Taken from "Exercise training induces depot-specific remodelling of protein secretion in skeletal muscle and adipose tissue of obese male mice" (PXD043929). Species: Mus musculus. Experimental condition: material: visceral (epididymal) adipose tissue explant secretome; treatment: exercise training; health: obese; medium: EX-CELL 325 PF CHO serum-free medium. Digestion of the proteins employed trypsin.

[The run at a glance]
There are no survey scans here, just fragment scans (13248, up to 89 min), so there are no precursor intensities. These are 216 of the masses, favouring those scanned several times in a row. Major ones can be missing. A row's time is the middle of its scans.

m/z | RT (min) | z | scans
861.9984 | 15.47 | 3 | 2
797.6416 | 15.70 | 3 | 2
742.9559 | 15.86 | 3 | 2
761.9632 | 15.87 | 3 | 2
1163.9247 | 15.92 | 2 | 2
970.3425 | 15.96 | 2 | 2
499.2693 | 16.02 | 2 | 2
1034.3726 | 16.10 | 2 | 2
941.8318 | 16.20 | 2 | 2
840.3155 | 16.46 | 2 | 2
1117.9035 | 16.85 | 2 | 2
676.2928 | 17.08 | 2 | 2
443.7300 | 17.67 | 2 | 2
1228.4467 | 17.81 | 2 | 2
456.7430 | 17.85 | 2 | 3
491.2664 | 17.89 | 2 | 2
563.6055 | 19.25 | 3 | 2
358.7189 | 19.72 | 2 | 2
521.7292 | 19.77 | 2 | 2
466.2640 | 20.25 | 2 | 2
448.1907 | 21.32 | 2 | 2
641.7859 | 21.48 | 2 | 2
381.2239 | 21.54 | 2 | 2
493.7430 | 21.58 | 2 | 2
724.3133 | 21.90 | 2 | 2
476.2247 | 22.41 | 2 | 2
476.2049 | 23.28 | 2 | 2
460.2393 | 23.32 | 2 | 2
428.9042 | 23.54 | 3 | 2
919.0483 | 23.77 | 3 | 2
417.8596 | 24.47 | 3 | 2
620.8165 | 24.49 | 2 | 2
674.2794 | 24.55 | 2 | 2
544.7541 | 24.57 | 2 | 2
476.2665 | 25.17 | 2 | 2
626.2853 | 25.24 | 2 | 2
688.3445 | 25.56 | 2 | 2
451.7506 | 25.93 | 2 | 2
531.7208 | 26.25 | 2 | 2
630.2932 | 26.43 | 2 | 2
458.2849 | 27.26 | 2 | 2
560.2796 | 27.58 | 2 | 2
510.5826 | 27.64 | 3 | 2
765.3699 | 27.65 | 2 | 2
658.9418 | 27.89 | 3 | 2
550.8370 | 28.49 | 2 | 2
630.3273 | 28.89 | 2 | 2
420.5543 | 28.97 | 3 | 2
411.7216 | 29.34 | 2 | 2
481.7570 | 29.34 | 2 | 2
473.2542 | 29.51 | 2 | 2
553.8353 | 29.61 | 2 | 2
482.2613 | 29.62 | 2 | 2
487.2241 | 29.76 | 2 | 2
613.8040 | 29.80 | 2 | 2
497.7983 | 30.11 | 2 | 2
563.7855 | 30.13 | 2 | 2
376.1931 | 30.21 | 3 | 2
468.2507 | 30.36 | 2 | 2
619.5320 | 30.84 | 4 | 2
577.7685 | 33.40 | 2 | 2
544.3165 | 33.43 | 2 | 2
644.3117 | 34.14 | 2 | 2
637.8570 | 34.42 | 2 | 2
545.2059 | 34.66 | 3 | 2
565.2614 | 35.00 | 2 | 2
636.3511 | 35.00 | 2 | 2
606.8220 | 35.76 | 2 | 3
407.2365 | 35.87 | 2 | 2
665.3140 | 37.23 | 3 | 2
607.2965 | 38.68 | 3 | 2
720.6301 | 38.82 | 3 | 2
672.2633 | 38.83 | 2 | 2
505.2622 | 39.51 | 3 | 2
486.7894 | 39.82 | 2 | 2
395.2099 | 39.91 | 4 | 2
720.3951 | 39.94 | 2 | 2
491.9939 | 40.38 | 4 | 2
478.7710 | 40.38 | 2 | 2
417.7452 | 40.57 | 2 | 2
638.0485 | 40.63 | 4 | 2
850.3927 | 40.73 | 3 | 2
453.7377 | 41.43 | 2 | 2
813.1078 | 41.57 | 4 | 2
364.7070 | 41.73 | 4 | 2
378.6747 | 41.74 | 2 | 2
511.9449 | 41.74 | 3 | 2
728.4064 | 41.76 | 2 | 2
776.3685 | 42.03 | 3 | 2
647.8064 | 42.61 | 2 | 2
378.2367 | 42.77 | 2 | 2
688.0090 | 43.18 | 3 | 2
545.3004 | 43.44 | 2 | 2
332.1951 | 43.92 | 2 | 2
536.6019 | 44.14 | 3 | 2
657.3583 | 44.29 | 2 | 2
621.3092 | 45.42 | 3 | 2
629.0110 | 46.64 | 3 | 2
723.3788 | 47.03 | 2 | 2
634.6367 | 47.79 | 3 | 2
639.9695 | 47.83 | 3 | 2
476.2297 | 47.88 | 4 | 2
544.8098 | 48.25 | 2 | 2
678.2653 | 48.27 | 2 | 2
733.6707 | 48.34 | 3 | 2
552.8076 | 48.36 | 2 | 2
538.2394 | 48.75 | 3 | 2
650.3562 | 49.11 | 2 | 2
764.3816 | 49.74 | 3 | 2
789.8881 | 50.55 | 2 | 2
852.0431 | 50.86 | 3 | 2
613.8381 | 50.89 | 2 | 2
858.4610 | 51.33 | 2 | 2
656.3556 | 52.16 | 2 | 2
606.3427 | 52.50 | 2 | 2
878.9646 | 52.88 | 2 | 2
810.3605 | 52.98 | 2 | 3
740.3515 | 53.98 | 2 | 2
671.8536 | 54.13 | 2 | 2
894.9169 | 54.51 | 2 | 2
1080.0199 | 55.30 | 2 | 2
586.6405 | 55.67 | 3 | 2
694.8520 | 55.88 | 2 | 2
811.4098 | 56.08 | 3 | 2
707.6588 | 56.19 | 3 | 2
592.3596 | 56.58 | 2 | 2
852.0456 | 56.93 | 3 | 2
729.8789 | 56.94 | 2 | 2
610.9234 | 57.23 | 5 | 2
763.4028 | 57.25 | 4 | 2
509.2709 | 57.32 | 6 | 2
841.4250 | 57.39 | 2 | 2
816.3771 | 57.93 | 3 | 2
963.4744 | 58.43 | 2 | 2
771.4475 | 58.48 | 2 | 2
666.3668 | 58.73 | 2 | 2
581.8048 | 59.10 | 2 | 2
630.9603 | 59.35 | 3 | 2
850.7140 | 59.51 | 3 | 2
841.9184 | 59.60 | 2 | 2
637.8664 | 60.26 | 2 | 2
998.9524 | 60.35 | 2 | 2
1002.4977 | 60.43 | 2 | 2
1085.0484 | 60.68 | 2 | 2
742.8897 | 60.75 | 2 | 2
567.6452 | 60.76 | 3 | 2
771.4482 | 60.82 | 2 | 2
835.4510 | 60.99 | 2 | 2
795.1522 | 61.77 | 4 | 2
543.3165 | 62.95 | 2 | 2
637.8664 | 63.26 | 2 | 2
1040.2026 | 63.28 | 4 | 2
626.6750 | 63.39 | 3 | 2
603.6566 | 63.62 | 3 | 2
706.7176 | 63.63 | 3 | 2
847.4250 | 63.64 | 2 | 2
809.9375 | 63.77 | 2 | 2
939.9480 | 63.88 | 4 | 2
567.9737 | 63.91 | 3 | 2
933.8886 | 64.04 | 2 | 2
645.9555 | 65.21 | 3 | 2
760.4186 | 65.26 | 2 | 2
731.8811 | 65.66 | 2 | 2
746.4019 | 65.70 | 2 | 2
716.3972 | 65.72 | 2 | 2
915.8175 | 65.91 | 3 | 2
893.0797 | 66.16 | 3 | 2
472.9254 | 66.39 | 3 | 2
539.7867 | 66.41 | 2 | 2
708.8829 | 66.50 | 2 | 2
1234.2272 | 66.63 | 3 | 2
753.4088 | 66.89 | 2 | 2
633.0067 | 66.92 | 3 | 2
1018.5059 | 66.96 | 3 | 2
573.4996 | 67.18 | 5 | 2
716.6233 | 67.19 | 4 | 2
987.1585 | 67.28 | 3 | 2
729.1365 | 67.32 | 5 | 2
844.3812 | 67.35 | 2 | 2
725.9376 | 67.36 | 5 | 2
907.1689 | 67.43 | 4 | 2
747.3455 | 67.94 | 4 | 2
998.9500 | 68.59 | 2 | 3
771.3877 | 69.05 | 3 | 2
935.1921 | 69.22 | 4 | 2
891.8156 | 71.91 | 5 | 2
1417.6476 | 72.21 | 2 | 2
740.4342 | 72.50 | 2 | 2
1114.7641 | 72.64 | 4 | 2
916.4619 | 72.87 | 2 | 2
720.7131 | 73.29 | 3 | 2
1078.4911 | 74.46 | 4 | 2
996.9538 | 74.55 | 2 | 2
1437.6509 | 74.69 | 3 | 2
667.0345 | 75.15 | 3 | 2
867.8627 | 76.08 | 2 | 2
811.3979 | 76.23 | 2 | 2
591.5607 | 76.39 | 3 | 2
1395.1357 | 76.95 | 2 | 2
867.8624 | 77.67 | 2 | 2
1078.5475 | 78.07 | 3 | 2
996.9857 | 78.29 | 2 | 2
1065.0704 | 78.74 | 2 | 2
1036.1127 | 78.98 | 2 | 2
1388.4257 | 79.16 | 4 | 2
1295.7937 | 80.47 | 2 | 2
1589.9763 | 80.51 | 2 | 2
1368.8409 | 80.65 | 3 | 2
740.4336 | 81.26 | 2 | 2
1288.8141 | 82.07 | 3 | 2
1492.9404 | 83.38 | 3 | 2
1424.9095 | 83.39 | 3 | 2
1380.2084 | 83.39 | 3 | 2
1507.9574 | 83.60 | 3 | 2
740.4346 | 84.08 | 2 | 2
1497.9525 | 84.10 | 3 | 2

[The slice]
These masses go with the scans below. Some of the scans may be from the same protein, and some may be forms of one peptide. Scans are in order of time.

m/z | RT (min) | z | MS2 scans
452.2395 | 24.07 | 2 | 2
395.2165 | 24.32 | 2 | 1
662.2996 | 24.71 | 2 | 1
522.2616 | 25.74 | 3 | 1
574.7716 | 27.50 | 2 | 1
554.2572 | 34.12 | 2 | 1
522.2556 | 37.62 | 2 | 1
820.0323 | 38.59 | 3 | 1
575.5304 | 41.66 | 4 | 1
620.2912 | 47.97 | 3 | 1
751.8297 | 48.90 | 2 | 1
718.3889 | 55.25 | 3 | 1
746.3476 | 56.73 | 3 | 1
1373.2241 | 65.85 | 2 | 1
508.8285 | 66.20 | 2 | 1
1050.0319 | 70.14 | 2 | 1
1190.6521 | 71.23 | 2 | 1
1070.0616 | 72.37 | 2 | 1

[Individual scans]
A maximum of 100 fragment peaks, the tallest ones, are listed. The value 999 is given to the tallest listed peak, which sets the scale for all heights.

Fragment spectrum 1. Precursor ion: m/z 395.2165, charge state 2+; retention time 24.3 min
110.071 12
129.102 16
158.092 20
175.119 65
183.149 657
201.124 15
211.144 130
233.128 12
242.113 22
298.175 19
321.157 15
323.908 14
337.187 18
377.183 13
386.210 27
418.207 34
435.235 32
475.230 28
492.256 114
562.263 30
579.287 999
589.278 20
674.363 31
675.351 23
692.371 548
Hits:
1) PLSGPYR (prob. 99%)
Source protein: Carbonic anhydrase 3 (Ca3, P16015)
Marked peaks: y5 at 579.287, a2 at 183.149, y6 at 692.371, b2 at 211.144, y4 at 492.256, y1 at 175.119, y3-NH3 at 418.207, y3 at 435.235, y6-H2O at 674.363, y5-NH3 at 562.263, y4-NH3 at 475.230, precursor-H2O++ at 386.210, y6-NH3 at 675.351, int. SGP at 242.113, y1-NH3 at 158.092, b3 at 298.175, b4-H2O at 337.187, int. LS at 201.124, y2-NH3 at 321.157

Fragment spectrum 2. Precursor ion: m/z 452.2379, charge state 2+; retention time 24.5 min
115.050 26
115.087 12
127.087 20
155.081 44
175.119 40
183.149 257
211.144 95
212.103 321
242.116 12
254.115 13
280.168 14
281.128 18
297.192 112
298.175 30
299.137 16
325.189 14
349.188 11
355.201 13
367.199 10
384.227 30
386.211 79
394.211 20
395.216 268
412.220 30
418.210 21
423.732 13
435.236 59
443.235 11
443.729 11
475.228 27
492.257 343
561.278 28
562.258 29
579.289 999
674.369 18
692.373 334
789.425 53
Relative to scan 1, the neutral mass is about 114.04 Da heavier. Shared peaks include that scan's y1, y3, y4, y5 and y6. Shifted by that mass: that scan's b2 to 325.189 (b4 here), b3 to 412.220 (b5 here).
Hits:
1) GGPLSGPYR (prob. 99%)
Source protein: Carbonic anhydrase 3 (Ca3, P16015)
Marked peaks: y5 at 579.289, y4 at 492.257, y6 at 692.373, b3 at 212.103, y7++ at 395.216, int. PL-CO at 183.149, a4 at 297.192, int. PL at 211.144, y7-H2O++ at 386.211, y3 at 435.236, y7 at 789.425, int. GP at 155.081, y1 at 175.119, int. PLS at 298.175, b5 at 412.220, a5 at 384.227, y5-NH3 at 562.258, y5-H2O at 561.278, y4-NH3 at 475.228, b2 at 115.050, y3-NH3 at 418.210, int. GP-CO at 127.087, b5-H2O at 394.211, y6-H2O at 674.369, b4 at 325.189, int. PLS-H2O at 280.168, int. SGP at 242.116, precursor-NH3++ at 443.729, precursor-H2O++ at 443.235

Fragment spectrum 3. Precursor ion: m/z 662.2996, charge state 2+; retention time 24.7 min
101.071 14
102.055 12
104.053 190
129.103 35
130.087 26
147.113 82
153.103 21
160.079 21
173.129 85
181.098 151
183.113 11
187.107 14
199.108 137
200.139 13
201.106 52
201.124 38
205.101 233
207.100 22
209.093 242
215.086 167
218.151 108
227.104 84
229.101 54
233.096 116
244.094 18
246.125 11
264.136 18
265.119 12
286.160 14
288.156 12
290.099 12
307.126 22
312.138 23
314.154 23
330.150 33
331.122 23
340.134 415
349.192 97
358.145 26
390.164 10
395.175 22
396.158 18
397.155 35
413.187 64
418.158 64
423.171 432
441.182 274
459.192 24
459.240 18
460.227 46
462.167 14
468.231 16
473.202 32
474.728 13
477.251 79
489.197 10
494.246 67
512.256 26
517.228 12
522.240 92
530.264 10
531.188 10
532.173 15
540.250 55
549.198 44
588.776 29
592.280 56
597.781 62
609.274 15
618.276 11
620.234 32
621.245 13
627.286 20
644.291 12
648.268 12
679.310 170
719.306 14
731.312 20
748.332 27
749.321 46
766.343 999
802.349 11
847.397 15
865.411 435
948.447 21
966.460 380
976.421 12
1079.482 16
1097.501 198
Hits:
1) EPMTVSSDQMAK (prob. 99%)
Source protein: Carbonic anhydrase 3 (Ca3, P16015)
Marked peaks: y7 at 766.343, y8 at 865.411, b3-H2O at 340.134, y9 at 966.460, b4-H2O at 441.182, b2-H2O at 209.093, int. MT-CO at 205.101, y10 at 1097.501, immonium M at 104.053, y6 at 679.310, int. MT-H2O at 215.086, a2 at 199.108, int. MT at 233.096, y2 at 218.151, y3 at 349.192, b2 at 227.104, y1 at 147.113, y4 at 477.251, int. SSDQ at 418.158, y11++ at 597.781, y5 at 592.280, b5-H2O at 540.250, int. PM at 229.101, int. PM-CO at 201.106, y4-NH3 at 460.227, y7-NH3 at 749.321, y2-NH3 at 201.124, y1-H2O at 129.103, a3 at 330.150, y11-H2O++ at 588.776, y7-H2O at 748.332, b3 at 358.145, y1-NH3 at 130.087, b4 at 459.192, y9-H2O at 948.447, b6-H2O at 627.286, int. DQ at 244.094, y4-H2O at 459.240, y10-H2O at 1079.482, y8-H2O at 847.397, immonium Q at 101.071, int. VS at 187.107, int. SDQM at 462.167, y2-H2O at 200.139, y9-H2O++ at 474.728, int. SSD at 290.099, int. TVS at 288.156, a1 at 102.055

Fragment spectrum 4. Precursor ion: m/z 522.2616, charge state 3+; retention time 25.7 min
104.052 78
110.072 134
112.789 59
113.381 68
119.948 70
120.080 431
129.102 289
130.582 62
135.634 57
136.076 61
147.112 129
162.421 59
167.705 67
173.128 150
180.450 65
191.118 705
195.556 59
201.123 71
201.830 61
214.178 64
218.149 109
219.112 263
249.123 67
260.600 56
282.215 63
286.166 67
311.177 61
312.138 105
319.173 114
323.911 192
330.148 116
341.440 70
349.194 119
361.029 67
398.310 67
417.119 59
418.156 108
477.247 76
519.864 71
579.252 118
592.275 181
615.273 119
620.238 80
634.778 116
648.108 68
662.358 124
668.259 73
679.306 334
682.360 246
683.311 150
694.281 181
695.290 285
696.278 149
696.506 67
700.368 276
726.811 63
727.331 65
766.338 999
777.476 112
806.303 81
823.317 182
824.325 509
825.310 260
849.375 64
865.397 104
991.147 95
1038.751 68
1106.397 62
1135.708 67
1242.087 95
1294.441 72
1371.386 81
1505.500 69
Compared with scan 3, the neutral mass is about 241.18 Da heavier. The peaks in common include that scan's y1, y2, y4, y5, y6 and y7. Shifted by that mass: scan 3's b4 to 700.368 (b6 here).
Hits:
1) LKEPMTVSSDQMAK (prob. 99%)
Source protein: Carbonic anhydrase 3 (Ca3, P16015)
Marked peaks: y7 at 766.338, y6 at 679.306, y1-H2O at 129.102, b6 at 700.368, b6-H2O at 682.360, y5 at 592.275, y1 at 147.112, int. PMT at 330.148, y2 at 218.149, int. SSDQ at 418.156, int. PMT-H2O at 312.138, immonium M at 104.052, y4 at 477.247, y2-NH3 at 201.123

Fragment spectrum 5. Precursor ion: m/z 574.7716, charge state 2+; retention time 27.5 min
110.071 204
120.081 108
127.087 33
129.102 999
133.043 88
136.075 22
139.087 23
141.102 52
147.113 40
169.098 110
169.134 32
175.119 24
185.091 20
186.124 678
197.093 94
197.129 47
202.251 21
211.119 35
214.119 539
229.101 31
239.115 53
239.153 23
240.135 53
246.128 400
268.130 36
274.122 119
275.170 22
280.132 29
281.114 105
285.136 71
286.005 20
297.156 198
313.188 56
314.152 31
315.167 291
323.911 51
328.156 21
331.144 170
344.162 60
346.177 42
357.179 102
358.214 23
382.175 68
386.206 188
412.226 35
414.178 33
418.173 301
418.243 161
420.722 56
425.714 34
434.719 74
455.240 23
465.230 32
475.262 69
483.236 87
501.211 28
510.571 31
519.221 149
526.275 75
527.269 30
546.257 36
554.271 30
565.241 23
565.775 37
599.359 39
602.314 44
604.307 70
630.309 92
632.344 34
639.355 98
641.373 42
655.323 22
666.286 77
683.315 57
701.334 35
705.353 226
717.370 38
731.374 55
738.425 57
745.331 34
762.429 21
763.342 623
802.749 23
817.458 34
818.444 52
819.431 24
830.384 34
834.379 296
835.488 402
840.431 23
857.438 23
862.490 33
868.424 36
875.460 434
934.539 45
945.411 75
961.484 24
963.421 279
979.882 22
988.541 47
Hits:
1) GKEAPFTHFD (prob. 99%)
Source protein: Carbonic anhydrase 3 (Ca3, P16015)
Marked peaks: b2 at 186.124, y6 at 763.342, y3 at 418.173, y7 at 834.379, b3 at 315.167, y8 at 963.421, immonium H at 110.071, b3-H2O at 297.156, b4 at 386.206, y4 at 519.221, b2-NH3 at 169.098, immonium F at 120.081, y2 at 281.114, int. PFTHF at 630.309, int. PFTH at 483.236, y5 at 666.286, y8-H2O at 945.411, b8++ at 434.719, int. HF at 285.136, y6++ at 382.175, b7 at 731.374, int. TH at 239.115, int. PFT at 346.177, y9++ at 546.257, b8 at 868.424, int. TH-CO at 211.119, y6-H2O at 745.331, b8-H2O++ at 425.714, y4-H2O at 501.211

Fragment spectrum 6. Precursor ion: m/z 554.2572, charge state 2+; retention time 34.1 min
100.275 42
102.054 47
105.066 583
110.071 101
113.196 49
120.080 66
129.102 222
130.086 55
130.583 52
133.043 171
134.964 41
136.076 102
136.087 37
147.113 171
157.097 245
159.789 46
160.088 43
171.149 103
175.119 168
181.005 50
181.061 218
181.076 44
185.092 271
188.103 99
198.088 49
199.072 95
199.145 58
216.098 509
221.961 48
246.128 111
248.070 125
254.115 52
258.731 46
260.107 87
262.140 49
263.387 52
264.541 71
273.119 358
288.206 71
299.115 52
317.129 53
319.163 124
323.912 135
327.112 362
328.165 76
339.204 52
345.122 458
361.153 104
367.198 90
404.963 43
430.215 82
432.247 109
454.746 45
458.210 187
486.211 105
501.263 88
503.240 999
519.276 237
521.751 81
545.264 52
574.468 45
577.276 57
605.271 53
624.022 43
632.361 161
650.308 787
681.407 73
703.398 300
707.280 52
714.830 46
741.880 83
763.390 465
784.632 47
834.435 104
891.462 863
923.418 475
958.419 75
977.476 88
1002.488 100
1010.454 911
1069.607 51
Hits:
1) PSC(cam)LFPAC(cam)R (prob. 99%)
Source protein: Carbonic anhydrase 3 (Ca3, P16015)
Marked peaks: y4 at 503.240, y8 at 1010.454, y5 at 650.308, y7 at 923.418, y6 at 763.390, b3 at 345.122, b3-H2O at 327.112, b2 at 185.092, a2 at 157.097, b4 at 458.210, immonium C(cam) at 133.043, y1 at 175.119, int. SC(cam) at 248.070, y4-NH3 at 486.211, int. SC(cam)L at 361.153, immonium F at 120.080, a5 at 577.276, a3 at 317.129, b5 at 605.271

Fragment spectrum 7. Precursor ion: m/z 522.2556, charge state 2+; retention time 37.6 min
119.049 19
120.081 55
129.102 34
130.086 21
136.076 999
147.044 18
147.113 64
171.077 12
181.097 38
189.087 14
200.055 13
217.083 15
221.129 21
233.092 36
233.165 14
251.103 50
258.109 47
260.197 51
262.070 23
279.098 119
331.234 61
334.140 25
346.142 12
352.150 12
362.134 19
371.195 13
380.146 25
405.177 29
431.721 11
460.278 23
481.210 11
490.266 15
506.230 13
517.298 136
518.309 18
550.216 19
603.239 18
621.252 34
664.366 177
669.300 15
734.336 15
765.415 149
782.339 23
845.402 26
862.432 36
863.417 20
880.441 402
Hits:
1) YN(deam)TFGEALK (prob. 99%)
Source protein: Carbonic anhydrase 3 (Ca3, P16015)
Marked peaks: immonium Y at 136.076, y8 at 880.441, y6 at 664.366, y7 at 765.415, y5 at 517.298, b2 at 279.098, y1 at 147.113, y3 at 331.234, immonium F at 120.081, y2 at 260.197, a2 at 251.103, int. GEA at 258.109, y8-H2O at 862.432, y1-H2O at 129.102, int. FGEA at 405.177, int. FGE at 334.140, b3 at 380.146, b2-NH3 at 262.070, y4 at 460.278, y1-NH3 at 130.086, y8-NH3 at 863.417, b3-H2O at 362.134, int. N(deam)T at 217.083, int. N(deam)T-CO at 189.087, int. GEAL at 371.195, a3 at 352.150, y8-H2O++ at 431.721

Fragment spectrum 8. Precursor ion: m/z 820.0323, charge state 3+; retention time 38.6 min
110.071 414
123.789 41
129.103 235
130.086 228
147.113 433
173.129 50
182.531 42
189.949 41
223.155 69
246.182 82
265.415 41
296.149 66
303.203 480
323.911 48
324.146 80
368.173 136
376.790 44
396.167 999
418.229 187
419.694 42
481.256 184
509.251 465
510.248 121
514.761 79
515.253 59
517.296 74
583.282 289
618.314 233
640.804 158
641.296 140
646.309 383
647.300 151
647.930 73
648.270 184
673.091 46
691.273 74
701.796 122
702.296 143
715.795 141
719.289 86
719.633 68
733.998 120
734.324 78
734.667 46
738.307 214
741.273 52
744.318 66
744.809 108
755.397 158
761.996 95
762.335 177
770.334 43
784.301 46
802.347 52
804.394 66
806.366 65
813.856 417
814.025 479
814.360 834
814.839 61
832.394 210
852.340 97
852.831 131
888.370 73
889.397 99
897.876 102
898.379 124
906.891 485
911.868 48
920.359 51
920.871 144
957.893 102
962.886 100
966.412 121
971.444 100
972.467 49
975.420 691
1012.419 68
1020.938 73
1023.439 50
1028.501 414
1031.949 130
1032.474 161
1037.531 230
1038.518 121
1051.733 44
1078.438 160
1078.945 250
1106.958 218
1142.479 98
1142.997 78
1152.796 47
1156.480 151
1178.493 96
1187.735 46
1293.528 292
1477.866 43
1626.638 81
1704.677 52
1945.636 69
Hits:
1) (pyro)-QFHLHWGSSDDHGSEHTVDGVK (prob. 99%)
Source protein: Carbonic anhydrase 3 (Ca3, P16015)
Marked peaks: b3 at 396.167, precursor-NH3+++ at 814.360, y18++ at 975.420, y17++ at 906.891, y3 at 303.203, precursor-H2O+++ at 814.025, b4 at 509.251, y1 at 147.113, y16++ at 813.856, y10 at 1028.501, immonium H at 110.071, b5 at 646.309, b11 at 1293.528, y11++ at 583.282, b19++ 13C at 1078.945, y1-H2O at 129.103, a5 at 618.314, y1-NH3 at 130.086, b20++ at 1106.958, b6 at 832.394, y4 at 418.229, a4 at 481.256, b19++ at 1078.438, y12++ at 640.804, y7 at 755.397, b21++ at 1156.480, b16++ at 920.871, b12++ at 715.795, a3 at 368.173, y19++ at 1031.949, y17-NH3++ at 898.379, y18-H2O++ at 966.412, y20+++ at 733.998, y17-H2O++ at 897.876, b17-NH3++ at 962.886, b7 at 889.397, b15++ at 852.340, b10 at 1178.493, y2 at 246.182, int. HW at 324.146, y10++ at 514.761, y5 at 517.296, b18++ at 1020.938, b18-NH3++ at 1012.419, a6 at 804.394, int. HW-CO at 296.149, b13++ at 744.318, y19-NH3++ at 1023.439, b16-H2O++ at 911.868

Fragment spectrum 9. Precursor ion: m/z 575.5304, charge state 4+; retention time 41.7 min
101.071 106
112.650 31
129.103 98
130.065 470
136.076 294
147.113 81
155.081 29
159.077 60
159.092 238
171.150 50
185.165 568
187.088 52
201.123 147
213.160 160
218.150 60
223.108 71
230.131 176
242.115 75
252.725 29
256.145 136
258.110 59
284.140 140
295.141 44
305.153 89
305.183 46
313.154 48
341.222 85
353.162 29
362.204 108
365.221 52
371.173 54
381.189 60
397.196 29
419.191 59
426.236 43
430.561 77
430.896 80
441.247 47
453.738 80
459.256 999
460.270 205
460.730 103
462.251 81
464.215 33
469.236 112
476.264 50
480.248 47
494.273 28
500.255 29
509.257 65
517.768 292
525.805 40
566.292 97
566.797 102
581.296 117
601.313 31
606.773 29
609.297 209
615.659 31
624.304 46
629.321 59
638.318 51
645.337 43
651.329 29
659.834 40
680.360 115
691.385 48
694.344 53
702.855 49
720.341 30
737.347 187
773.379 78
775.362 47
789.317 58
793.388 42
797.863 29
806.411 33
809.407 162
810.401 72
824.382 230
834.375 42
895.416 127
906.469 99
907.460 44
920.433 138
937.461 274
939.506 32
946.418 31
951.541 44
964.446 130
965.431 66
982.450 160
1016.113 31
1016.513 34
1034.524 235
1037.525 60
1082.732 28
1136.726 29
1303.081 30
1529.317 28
Hits:
1) DIKHDPSLQPWSASYDPGSAK (prob. 99%)
Source protein: Carbonic anhydrase 3 (Ca3, P16015)
Marked peaks: y5 at 459.256, immonium Y at 136.076, b9++ at 517.768, immonium W at 159.092, b9 at 1034.524, y8 at 824.382, b5 at 609.297, y7 at 737.347, y5++ at 230.131, y10 at 982.450, a2 at 201.123, int. PW at 284.140, int. PW-CO at 256.145, y10-H2O at 964.446, y9 at 895.416, y4 at 362.204, immonium Q at 101.071, b10++ 13C at 566.797, b8 at 906.469, y1-H2O at 129.103, b10++ at 566.292, b5++ at 305.153, y1 at 147.113, b8++ at 453.738, int. PGS at 242.115, y10-NH3 at 965.431, b9-NH3++ at 509.257, int. KHD at 381.189, y2 at 218.150, int. SA at 159.077, int. PWS at 371.173, b4-H2O at 476.264, b12++ at 702.855, int. PGSA at 313.154, y5-H2O at 441.247, y3 at 305.183, int. PSLQ at 426.236, b7 at 793.388, b9-H2O at 1016.513, int. PWS-H2O at 353.162, b7++ at 397.196, int. PG at 155.081, b4 at 494.273
Likely co-fragmented peptide: LVQEVTDFAK (2+), giving b2 at 213.160, b3 at 341.222, y3 at 365.221, y4 at 480.248, y5 at 581.296, y6 at 680.360, y7 at 809.407, y8 at 937.461

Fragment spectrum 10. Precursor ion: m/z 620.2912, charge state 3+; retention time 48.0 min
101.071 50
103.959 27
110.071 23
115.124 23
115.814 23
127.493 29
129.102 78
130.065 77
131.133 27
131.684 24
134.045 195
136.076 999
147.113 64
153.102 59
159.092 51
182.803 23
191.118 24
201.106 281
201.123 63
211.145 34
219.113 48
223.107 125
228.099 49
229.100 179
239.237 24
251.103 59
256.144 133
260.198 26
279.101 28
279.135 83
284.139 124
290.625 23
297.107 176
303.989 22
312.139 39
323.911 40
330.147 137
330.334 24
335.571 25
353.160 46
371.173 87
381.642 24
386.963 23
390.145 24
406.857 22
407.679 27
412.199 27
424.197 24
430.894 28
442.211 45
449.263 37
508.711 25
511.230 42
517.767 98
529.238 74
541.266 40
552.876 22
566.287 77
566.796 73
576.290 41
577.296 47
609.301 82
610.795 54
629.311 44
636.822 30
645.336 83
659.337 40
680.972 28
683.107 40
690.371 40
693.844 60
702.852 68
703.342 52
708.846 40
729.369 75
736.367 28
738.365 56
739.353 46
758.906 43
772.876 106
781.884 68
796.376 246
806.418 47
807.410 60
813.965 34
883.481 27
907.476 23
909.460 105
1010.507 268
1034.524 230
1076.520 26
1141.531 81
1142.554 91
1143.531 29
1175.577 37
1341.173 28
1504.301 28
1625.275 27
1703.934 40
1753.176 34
Compared with scan 9, the neutral mass is about 440.24 Da lighter. Recurring here: scan 9's b5, b9, b9++, b10++ and b12++. Moved by the same mass: scan 9's y7 to 297.107 (y2 here).
Hits:
1) DIKHDPSLQPWSASYD (prob. 99%)
Source protein: Carbonic anhydrase 3 (Ca3, P16015)
Marked peaks: immonium Y at 136.076, b9 at 1034.524, y1 at 134.045, y2 at 297.107, b14-H2O++ at 772.876, b9++ at 517.767, int. PWS at 371.173, b5 at 609.301, b10++ at 566.287, b13-H2O++ at 729.369, int. PWSAS at 529.238, b12++ at 702.852, b14++ at 781.884, a2 at 201.123, b12-H2O++ at 693.844, b13++ at 738.365, immonium W at 159.092, immonium Q at 101.071, int. PWS-H2O at 353.160, int. PWSA at 442.211, b11++ at 659.337, y2-H2O at 279.101, int. QPW at 412.199, immonium H at 110.071

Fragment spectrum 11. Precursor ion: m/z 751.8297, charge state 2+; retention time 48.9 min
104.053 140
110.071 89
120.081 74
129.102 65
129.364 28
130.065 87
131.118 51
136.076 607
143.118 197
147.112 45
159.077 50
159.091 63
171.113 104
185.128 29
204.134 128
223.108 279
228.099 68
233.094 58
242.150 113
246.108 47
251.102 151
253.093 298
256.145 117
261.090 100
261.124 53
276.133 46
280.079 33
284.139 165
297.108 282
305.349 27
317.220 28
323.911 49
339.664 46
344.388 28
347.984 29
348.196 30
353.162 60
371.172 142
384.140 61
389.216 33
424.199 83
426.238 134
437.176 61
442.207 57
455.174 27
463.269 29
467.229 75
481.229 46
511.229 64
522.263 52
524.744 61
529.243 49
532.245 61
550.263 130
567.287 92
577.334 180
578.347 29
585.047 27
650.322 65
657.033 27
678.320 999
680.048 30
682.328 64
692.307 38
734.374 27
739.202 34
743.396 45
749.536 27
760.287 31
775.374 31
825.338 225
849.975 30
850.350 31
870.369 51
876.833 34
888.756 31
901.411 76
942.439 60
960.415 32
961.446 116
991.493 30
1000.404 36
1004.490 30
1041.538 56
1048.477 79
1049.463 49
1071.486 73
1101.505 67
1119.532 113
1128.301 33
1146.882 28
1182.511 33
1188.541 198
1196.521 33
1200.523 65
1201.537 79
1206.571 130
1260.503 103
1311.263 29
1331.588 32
Relative to scan 10, the neutral mass is about 356.21 Da lighter. The peaks in common include scan 10's y2. Shifted by that mass, divided by the ion's charge: scan 10's b5 to 253.093 (b2 here), b9 to 678.320 (b6 here), b9++ to 339.664 (b6++ here), b11++ to 481.229 (b8++ here), b12++ to 524.744 (b9++ here).
Hits:
1) HDPSLQPWSASYD (prob. 99%)
Source protein: Carbonic anhydrase 3 (Ca3, P16015)
Marked peaks: b6 at 678.320, immonium Y at 136.076, b2 at 253.093, y2 at 297.108, int. SY-CO at 223.108, y7 at 825.338, b11-H2O at 1188.541, int. PW at 284.139, int. SY at 251.102, int. PWS at 371.172, int. PSLQ at 426.238, b5 at 550.263, b11 at 1206.571, int. PW-CO at 256.145, b8 at 961.446, int. LQ at 242.150, b10 at 1119.532, immonium H at 110.071, b9 at 1048.477, int. SAS-H2O at 228.099, b10-H2O at 1101.505, a6 at 650.322, immonium W at 159.091, b5-H2O at 532.245, b4 at 437.176, y3 at 384.140, b9++ at 524.744, int. PWS-H2O at 353.162, int. SY-H2O at 233.094, int. PWSA at 442.207, a5 at 522.263, int. SA at 159.077, y9-NH3 at 1049.463, int. PWSAS at 529.243, int. SAS at 246.108, b6++ at 339.664, b8++ at 481.229, int. PWSASY at 692.307, b7 at 775.374, y4 at 455.174

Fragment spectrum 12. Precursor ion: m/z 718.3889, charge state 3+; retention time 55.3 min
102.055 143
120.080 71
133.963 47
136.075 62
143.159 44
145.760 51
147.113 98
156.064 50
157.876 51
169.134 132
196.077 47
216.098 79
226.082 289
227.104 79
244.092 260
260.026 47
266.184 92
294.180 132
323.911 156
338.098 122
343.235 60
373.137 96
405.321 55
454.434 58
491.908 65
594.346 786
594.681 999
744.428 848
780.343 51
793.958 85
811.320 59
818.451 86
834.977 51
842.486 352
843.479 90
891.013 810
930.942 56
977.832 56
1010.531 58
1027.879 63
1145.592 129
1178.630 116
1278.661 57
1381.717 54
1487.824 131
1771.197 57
Hits:
1) ENEPPVPLVGNWRPPQPVK (prob. 90%)
Source protein: Carbonic anhydrase 3 (Ca3, P16015)
Marked peaks: y16+++ 13C at 594.681, y13++ at 744.428, y16++ at 891.013, y16+++ at 594.346, y15++ at 842.486, b2-H2O at 226.082, b2 at 244.092, a1 at 102.055, int. PPV at 294.180, y13 at 1487.824, y10 at 1178.630, y1 at 147.113, b3 at 373.137, y14++ at 793.958, a2 at 216.098, int. EP at 227.104, y3 at 343.235

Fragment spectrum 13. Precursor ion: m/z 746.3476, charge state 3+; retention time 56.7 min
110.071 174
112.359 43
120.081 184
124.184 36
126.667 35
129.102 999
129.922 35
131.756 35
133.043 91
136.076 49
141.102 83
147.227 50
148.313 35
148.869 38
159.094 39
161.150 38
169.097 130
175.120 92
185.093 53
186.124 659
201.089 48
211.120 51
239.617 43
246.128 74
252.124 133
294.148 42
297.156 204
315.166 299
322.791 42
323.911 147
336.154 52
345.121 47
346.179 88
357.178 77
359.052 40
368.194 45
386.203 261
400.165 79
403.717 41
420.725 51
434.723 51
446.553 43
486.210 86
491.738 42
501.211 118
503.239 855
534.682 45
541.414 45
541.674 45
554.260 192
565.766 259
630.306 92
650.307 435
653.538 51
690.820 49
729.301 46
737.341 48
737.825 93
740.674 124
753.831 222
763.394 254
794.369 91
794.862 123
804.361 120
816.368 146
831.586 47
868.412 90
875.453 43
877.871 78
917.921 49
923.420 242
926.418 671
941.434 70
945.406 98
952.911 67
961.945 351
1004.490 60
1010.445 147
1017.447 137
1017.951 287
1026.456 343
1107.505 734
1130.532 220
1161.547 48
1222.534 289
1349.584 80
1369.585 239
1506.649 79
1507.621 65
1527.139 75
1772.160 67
Compared with scan 5, this peptide measures about 1088.49 Da heavier. The peaks in common include scan 5's b2, b3, b4 and b8++. Shifted by that mass, divided by the ion's charge: scan 5's y2 to 1369.585 (y11 here), y3 to 1506.649 (y12 here), y6++ to 926.418 (y15++ here).
Hits:
1) GKEAPFTHFDPSC(cam)LFPAC(cam)R (prob. 99%)
Source protein: Carbonic anhydrase 3 (Ca3, P16015)
Marked peaks: y4 at 503.239, y9 at 1107.505, y15++ at 926.418, b2 at 186.124, y5 at 650.307, y16++ at 961.945, y17++ at 1026.456, b3 at 315.166, y10 at 1222.534, y17-NH3++ at 1017.951, b4 at 386.203, b10++ at 565.766, y6 at 763.394, y7 at 923.420, y11 at 1369.585, y12++ at 753.831, b10 at 1130.532, b3-H2O at 297.156, y9++ at 554.260, immonium F at 120.081, immonium H at 110.071, y8 at 1010.445, y17-H2O++ at 1017.447, y4++ at 252.124, b2-NH3 at 169.097, precursor-NH3+++ at 740.674, y13++ at 804.361, int. THFD at 501.211, b13++ at 737.825, int. PFTHF at 630.306, y1 at 175.120, immonium C(cam) at 133.043, b14++ at 794.369, y4-NH3 at 486.210, y12 at 1506.649, b7-H2O++ at 357.178, b4-NH3++ at 185.093, b8++ at 434.723, y15-NH3++ at 917.921, int. EA at 201.089, int. PSC(cam) at 345.121, b13-NH3++ at 729.301, b4-H2O at 368.194

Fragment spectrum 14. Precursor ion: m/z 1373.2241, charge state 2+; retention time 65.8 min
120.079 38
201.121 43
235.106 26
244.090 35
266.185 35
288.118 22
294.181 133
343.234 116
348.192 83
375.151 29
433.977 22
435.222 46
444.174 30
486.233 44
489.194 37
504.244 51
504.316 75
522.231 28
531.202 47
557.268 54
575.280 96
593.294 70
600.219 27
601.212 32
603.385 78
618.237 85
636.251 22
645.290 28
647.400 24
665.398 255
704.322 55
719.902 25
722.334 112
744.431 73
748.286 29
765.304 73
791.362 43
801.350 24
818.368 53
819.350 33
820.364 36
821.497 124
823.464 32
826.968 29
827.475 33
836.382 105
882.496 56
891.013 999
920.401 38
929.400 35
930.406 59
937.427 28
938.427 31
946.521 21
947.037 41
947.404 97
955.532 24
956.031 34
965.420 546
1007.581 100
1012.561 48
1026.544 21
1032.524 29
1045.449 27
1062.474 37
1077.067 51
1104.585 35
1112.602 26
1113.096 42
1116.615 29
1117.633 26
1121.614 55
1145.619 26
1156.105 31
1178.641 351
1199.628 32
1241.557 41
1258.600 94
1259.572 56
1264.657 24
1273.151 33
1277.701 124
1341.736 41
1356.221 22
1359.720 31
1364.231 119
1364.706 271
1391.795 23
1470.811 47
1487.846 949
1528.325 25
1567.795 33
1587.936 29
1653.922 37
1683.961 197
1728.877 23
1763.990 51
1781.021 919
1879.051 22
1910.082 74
Against scan 12, this peptide measures about 592.29 Da heavier. Recurring here: that scan's y3, y10, y13, y13++ and y16++. Shifted by that mass: scan 12's b2 to 836.382 (b8 here), b3 to 965.420 (b9 here).
Hits:
1) SLFSSAENEPPVPLVGNWRPPQPVK (prob. 99%)
Source protein: Carbonic anhydrase 3 (Ca3, P16015)
Marked peaks: y16++ at 891.013, y13 at 1487.846, y16 at 1781.021, b9 at 965.420, y10 at 1178.641, precursor-NH3++ at 1364.706, y6 at 665.398, y15 at 1683.961, int. PPV at 294.181, y7 at 821.497, y11 at 1277.701, precursor-H2O++ at 1364.231, y3 at 343.234, b7 at 722.334, b8 at 836.382, y8 at 1007.581, b9-H2O at 947.404, b6-H2O at 575.280, b12 at 1258.600, b3 at 348.192, int. PPVPLV at 603.385, int. PPVPL at 504.316, y17 at 1910.082, y13++ at 744.431, b6 at 593.294, y16-NH3++ at 882.496, y9 at 1121.614, b7-H2O at 704.322, b8-H2O at 818.368, b5-H2O at 504.244, y19++ at 1077.067, y16-NH3 at 1763.990, y18++ at 1012.561, y13-NH3 at 1470.811, b4 at 435.222, b2 at 201.121, y20++ 13C at 1113.096, b12-NH3 at 1241.557, y17-NH3++ at 947.037, immonium F at 120.079, b10 at 1062.474, y9-NH3 at 1104.585, y17++ 13C at 956.031, b8-NH3 at 819.350, y23++ at 1273.151, b15 at 1567.795, y22++ at 1199.628, y21++ at 1156.105, a9 13C at 938.427, int. AENE at 444.174, b19-NH3++ at 1032.524, int. SSAE at 375.151, a9 at 937.427, b10-NH3 at 1045.449, int. FS at 235.106, y20++ at 1112.602, y17++ at 955.532, y23-NH3++ at 1264.657, int. SAE at 288.118, y17-H2O++ at 946.521

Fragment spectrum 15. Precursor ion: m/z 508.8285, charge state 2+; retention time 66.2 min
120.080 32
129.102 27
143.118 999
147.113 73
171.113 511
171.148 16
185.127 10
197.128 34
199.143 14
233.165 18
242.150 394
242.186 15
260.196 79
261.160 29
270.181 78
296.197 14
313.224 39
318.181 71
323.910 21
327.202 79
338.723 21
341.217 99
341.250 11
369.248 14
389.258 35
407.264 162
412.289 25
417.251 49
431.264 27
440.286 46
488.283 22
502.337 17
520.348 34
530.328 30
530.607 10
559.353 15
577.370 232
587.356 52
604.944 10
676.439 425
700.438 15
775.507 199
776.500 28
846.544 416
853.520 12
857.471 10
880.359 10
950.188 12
Hits:
1) GIAVVGIFLK (prob. 99%)
Source protein: Carbonic anhydrase 3 (Ca3, P16015)
Marked peaks: a2 at 143.118, b2 at 171.113, y6 at 676.439, y8 at 846.544, b3 at 242.150, y5 at 577.370, y7 at 775.507, y3 at 407.264, b4 at 341.217, y2 at 260.196, int. AVVG at 327.202, int. AVV at 270.181, y1 at 147.113, int. GIF at 318.181, int. VGIF at 417.251, b5 at 440.286, a4 at 313.224, y4 at 520.348, immonium F at 120.080, int. IF at 261.160, int. GIFL at 431.264, y1-H2O at 129.102, a5 at 412.289, y6++ at 338.723, int. IF-CO at 233.165, y4-H2O at 502.337, int. VV-CO at 171.148, y2-H2O at 242.186, int. VVGI at 369.248, int. VV at 199.143, int. IA at 185.127

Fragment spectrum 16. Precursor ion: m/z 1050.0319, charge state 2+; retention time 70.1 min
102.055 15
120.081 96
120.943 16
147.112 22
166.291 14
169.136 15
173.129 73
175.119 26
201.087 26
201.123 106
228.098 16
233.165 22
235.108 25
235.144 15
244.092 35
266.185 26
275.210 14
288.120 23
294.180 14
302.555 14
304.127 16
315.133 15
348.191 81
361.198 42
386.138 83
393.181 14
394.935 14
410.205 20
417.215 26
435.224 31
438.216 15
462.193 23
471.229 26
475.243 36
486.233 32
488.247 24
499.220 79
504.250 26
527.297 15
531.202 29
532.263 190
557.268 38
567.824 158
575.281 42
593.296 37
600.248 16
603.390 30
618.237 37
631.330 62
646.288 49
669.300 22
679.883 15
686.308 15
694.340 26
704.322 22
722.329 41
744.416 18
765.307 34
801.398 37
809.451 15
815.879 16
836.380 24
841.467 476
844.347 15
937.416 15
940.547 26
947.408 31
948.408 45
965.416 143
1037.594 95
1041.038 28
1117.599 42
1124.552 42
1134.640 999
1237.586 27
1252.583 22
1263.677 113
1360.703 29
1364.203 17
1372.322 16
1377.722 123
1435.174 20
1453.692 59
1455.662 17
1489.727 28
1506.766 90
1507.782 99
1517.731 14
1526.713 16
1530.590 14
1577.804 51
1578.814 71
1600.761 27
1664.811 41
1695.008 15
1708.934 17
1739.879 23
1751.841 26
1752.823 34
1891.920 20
Relative to scan 14, the neutral mass is about 646.38 Da lighter. Shared peaks include that scan's b2, b3, b4, b6, b7, b8 and b9. Moved by the same mass: that scan's y8 to 361.198 (y2 here), y10 to 532.263 (y4 here), y11 to 631.330 (y5 here), y13 to 841.467 (y7 here), y15 to 1037.594 (y9 here).
Hits:
1) SLFSSAENEPPVPLVGNWR (prob. 99%)
Source protein: Carbonic anhydrase 3 (Ca3, P16015)
Marked peaks: y10 at 1134.640, y7 at 841.467, y4 at 532.263, y10++ at 567.824, b9 at 965.416, y12 at 1377.722, y11 at 1263.677, b2 at 201.123, y13 13C at 1507.782, immonium F at 120.081, y9 at 1037.594, y13 at 1506.766, b3 at 348.191, a2 at 173.129, y14 13C at 1578.814, y5 at 631.330, y14 at 1577.804, b9-NH3 at 948.408, y2 at 361.198, b6-H2O at 575.281, y10-NH3 at 1117.599, b7 at 722.329, b6 at 593.296, y3 at 475.243, int. EN at 244.092, b4 at 435.224, b9-H2O at 947.408, int. PPVPLV at 603.390, y12-NH3 at 1360.703, precursor-H2O++ at 1041.038, y13-NH3 at 1489.727, b4-H2O at 417.215, b5-H2O at 504.250, y1 at 175.119, y8 at 940.547, a7 at 694.340, int. AE at 201.087, int. FS at 235.108, b8 at 836.380, int. SAE at 288.120, b7-H2O at 704.322, y6 at 744.416, immonium E at 102.055, int. PPV at 294.180

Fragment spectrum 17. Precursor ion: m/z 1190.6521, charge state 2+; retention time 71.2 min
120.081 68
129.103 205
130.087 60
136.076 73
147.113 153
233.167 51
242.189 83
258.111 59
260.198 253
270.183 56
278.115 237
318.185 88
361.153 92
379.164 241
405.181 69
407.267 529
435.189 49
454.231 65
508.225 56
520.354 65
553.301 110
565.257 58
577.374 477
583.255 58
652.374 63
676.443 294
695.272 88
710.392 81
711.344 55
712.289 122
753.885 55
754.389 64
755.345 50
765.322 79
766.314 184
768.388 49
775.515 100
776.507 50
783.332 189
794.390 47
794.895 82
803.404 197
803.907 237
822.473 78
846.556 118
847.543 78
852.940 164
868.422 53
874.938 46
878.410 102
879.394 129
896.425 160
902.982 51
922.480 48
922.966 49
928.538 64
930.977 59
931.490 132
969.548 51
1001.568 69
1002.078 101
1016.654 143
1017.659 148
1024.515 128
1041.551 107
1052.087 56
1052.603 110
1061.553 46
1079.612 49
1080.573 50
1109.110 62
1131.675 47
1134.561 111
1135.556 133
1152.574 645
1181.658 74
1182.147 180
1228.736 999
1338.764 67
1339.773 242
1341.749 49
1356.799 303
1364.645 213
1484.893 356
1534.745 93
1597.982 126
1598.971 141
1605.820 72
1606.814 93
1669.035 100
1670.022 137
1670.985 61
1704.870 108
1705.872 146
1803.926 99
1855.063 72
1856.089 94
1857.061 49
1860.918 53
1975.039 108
Against scan 15, this peptide measures about 1363.65 Da heavier. The peaks in common include scan 15's y1, y2, y3, y4, y5, y6, y7 and y8. Shifted by that mass: that scan's b2 to 1534.745 (b14 here), b3 to 1605.820 (b15 here), b4 to 1704.870 (b16 here), b5 to 1803.926 (b17 here).
Hits:
1) YNTFGEALKQPDGIAVVGIFLK (prob. 99%)
Source protein: Carbonic anhydrase 3 (Ca3, P16015)
Marked peaks: y12 at 1228.736, b10 at 1152.574, y3 at 407.267, y5 at 577.374, y14 at 1484.893, y13 at 1356.799, y6 at 676.443, y2 at 260.198, y13-NH3 at 1339.773, b3 at 379.164, b15++ 13C at 803.907, b2 at 278.115, b12 at 1364.645, y1-H2O at 129.103, b15++ at 803.404, b7 at 783.332, b7-NH3 at 766.314, precursor-NH3++ at 1182.147, b16++ at 852.940, b8 at 896.425, y1 at 147.113, y10 13C at 1017.659, b16 13C at 1705.872, y10 at 1016.654, b10-NH3 at 1135.556, b8-NH3 at 879.394, b9 at 1024.515, y15 at 1597.982, b6 at 712.289, y8 at 846.556, b10-H2O at 1134.561, int. PDGIAV at 553.301, b16 at 1704.870, b8-H2O at 878.410, y19++ 13C at 1002.078, y7 at 775.515, y16 at 1669.035, b17 at 1803.926, b15 13C at 1606.814, b14 at 1534.745, b3-H2O at 361.153, int. GIF at 318.185, b6-NH3 at 695.272, y2-H2O at 242.189, b15-NH3++ at 794.895, b7-H2O at 765.322, precursor-H2O++ at 1181.658, immonium Y at 136.076, y18 at 1855.063, b15 at 1605.820, int. FGEA at 405.181, y19++ at 1001.568, immonium F at 120.081, y13-H2O at 1338.764, y4 at 520.354, int. PDGIA at 454.231, y21++ at 1109.110, y1-NH3 at 130.087, int. GEA at 258.111, b18++ at 930.977, b5 at 583.255, b4-H2O at 508.225, int. AVV at 270.183, y20++ at 1052.087, b13++ at 711.344, a8 at 868.422, a7 at 755.345, int. TFGE at 435.189, b18-NH3++ at 922.480, y11 at 1131.675, b15-H2O++ at 794.390

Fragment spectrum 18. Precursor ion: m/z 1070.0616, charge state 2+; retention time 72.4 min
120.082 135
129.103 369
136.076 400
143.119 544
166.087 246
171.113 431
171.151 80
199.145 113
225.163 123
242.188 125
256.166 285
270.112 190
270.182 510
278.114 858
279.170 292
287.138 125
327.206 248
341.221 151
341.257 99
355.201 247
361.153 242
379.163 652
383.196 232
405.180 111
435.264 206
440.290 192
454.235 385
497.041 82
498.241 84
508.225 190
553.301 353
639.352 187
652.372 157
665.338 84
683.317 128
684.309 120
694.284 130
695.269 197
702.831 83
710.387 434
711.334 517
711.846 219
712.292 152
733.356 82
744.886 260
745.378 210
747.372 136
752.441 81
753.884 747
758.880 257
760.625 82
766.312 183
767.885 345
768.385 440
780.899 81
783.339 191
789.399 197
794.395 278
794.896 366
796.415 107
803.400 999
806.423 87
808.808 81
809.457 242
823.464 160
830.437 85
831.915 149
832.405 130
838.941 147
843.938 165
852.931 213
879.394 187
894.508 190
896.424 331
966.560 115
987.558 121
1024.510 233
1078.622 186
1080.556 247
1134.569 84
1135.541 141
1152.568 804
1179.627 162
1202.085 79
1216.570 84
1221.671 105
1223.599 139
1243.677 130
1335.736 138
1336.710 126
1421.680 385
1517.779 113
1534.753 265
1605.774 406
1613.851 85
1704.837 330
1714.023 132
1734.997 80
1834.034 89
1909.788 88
Against scan 17, the neutral mass is about 241.18 Da lighter. The peaks in common include that scan's b8, b9, b10, b13++, b14, b15++, b16 and b16++. Moved by the same mass: that scan's y3 to 166.087 (y1 here), y4 to 279.170 (y2 here), y6 to 435.264 (y4 here), y12 to 987.558 (y10 here).
Hits:
1) YNTFGEALKQPDGIAVVGIF (prob. 99%)
Source protein: Carbonic anhydrase 3 (Ca3, P16015)
Marked peaks: b15++ at 803.400, b2 at 278.114, b10 at 1152.568, b3 at 379.163, int. GI-CO at 143.119, b13++ at 711.334, int. AVV at 270.182, b14++ 13C at 768.385, int. GI at 171.113, b15 at 1605.774, immonium Y at 136.076, b13 at 1421.680, b15-NH3++ at 794.896, int. PDGIAV at 553.301, b14++ at 767.885, b8 at 896.424, b16 at 1704.837, y2 at 279.170, int. VVG at 256.166, b15-H2O++ at 794.395, b14 at 1534.753, b14-H2O++ at 758.880, y1 at 166.087, b3-H2O at 361.153, b9 at 1024.510, int. PDGI at 383.196, b16++ at 852.931, y4 at 435.264, b6-NH3 at 695.269, b7 at 783.339, b4-H2O at 508.225, b8-NH3 at 879.394, b7-NH3 at 766.312, b16-H2O++ at 843.938, b6 at 712.292, int. GIAV at 341.221, b10-NH3 at 1135.541, immonium F at 120.082, b6-H2O at 694.284, int. LK at 242.188, y10 at 987.558, int. VV at 199.145, int. FGEA at 405.180, b10-H2O at 1134.569, b13-NH3++ at 702.831, int. VV-CO at 171.151

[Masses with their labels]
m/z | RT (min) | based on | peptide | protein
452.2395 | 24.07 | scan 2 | GGPLSGPYR | Ca3
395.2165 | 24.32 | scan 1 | PLSGPYR | Ca3
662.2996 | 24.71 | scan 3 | EPMTVSSDQMAK | Ca3
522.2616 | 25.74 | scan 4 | LKEPMTVSSDQMAK | Ca3
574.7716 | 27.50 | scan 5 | GKEAPFTHFD | Ca3
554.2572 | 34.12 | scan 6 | PSC(cam)LFPAC(cam)R | Ca3
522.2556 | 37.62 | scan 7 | YN(deam)TFGEALK | Ca3
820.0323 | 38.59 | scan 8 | (pyro)-QFHLHWGSSDDHGSEHTVDGVK | Ca3
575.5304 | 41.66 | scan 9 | DIKHDPSLQPWSASYDPGSAK | Ca3
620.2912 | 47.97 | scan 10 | DIKHDPSLQPWSASYD | Ca3
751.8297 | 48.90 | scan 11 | HDPSLQPWSASYD | Ca3
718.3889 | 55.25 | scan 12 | ENEPPVPLVGNWRPPQPVK | Ca3
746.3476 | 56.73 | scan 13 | GKEAPFTHFDPSC(cam)LFPAC(cam)R | Ca3
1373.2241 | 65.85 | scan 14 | SLFSSAENEPPVPLVGNWRPPQPVK | Ca3
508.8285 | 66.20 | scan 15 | GIAVVGIFLK | Ca3
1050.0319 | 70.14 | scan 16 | SLFSSAENEPPVPLVGNWR | Ca3
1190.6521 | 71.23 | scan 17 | YNTFGEALKQPDGIAVVGIFLK | Ca3
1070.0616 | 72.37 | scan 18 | YNTFGEALKQPDGIAVVGIF | Ca3

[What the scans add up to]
- Scans 1, 2, 3, 4, 5, 6, 7, 8, 9, 10, 11, 12, 13, 14, 15, 16, 17 and 18: 18 peptides of Carbonic anhydrase 3 (Ca3, P16015). These scans cover residues 37-57, 81-89, 92-113, 127-148, 170-188, 211-224 and 227-251 of its 260 residues.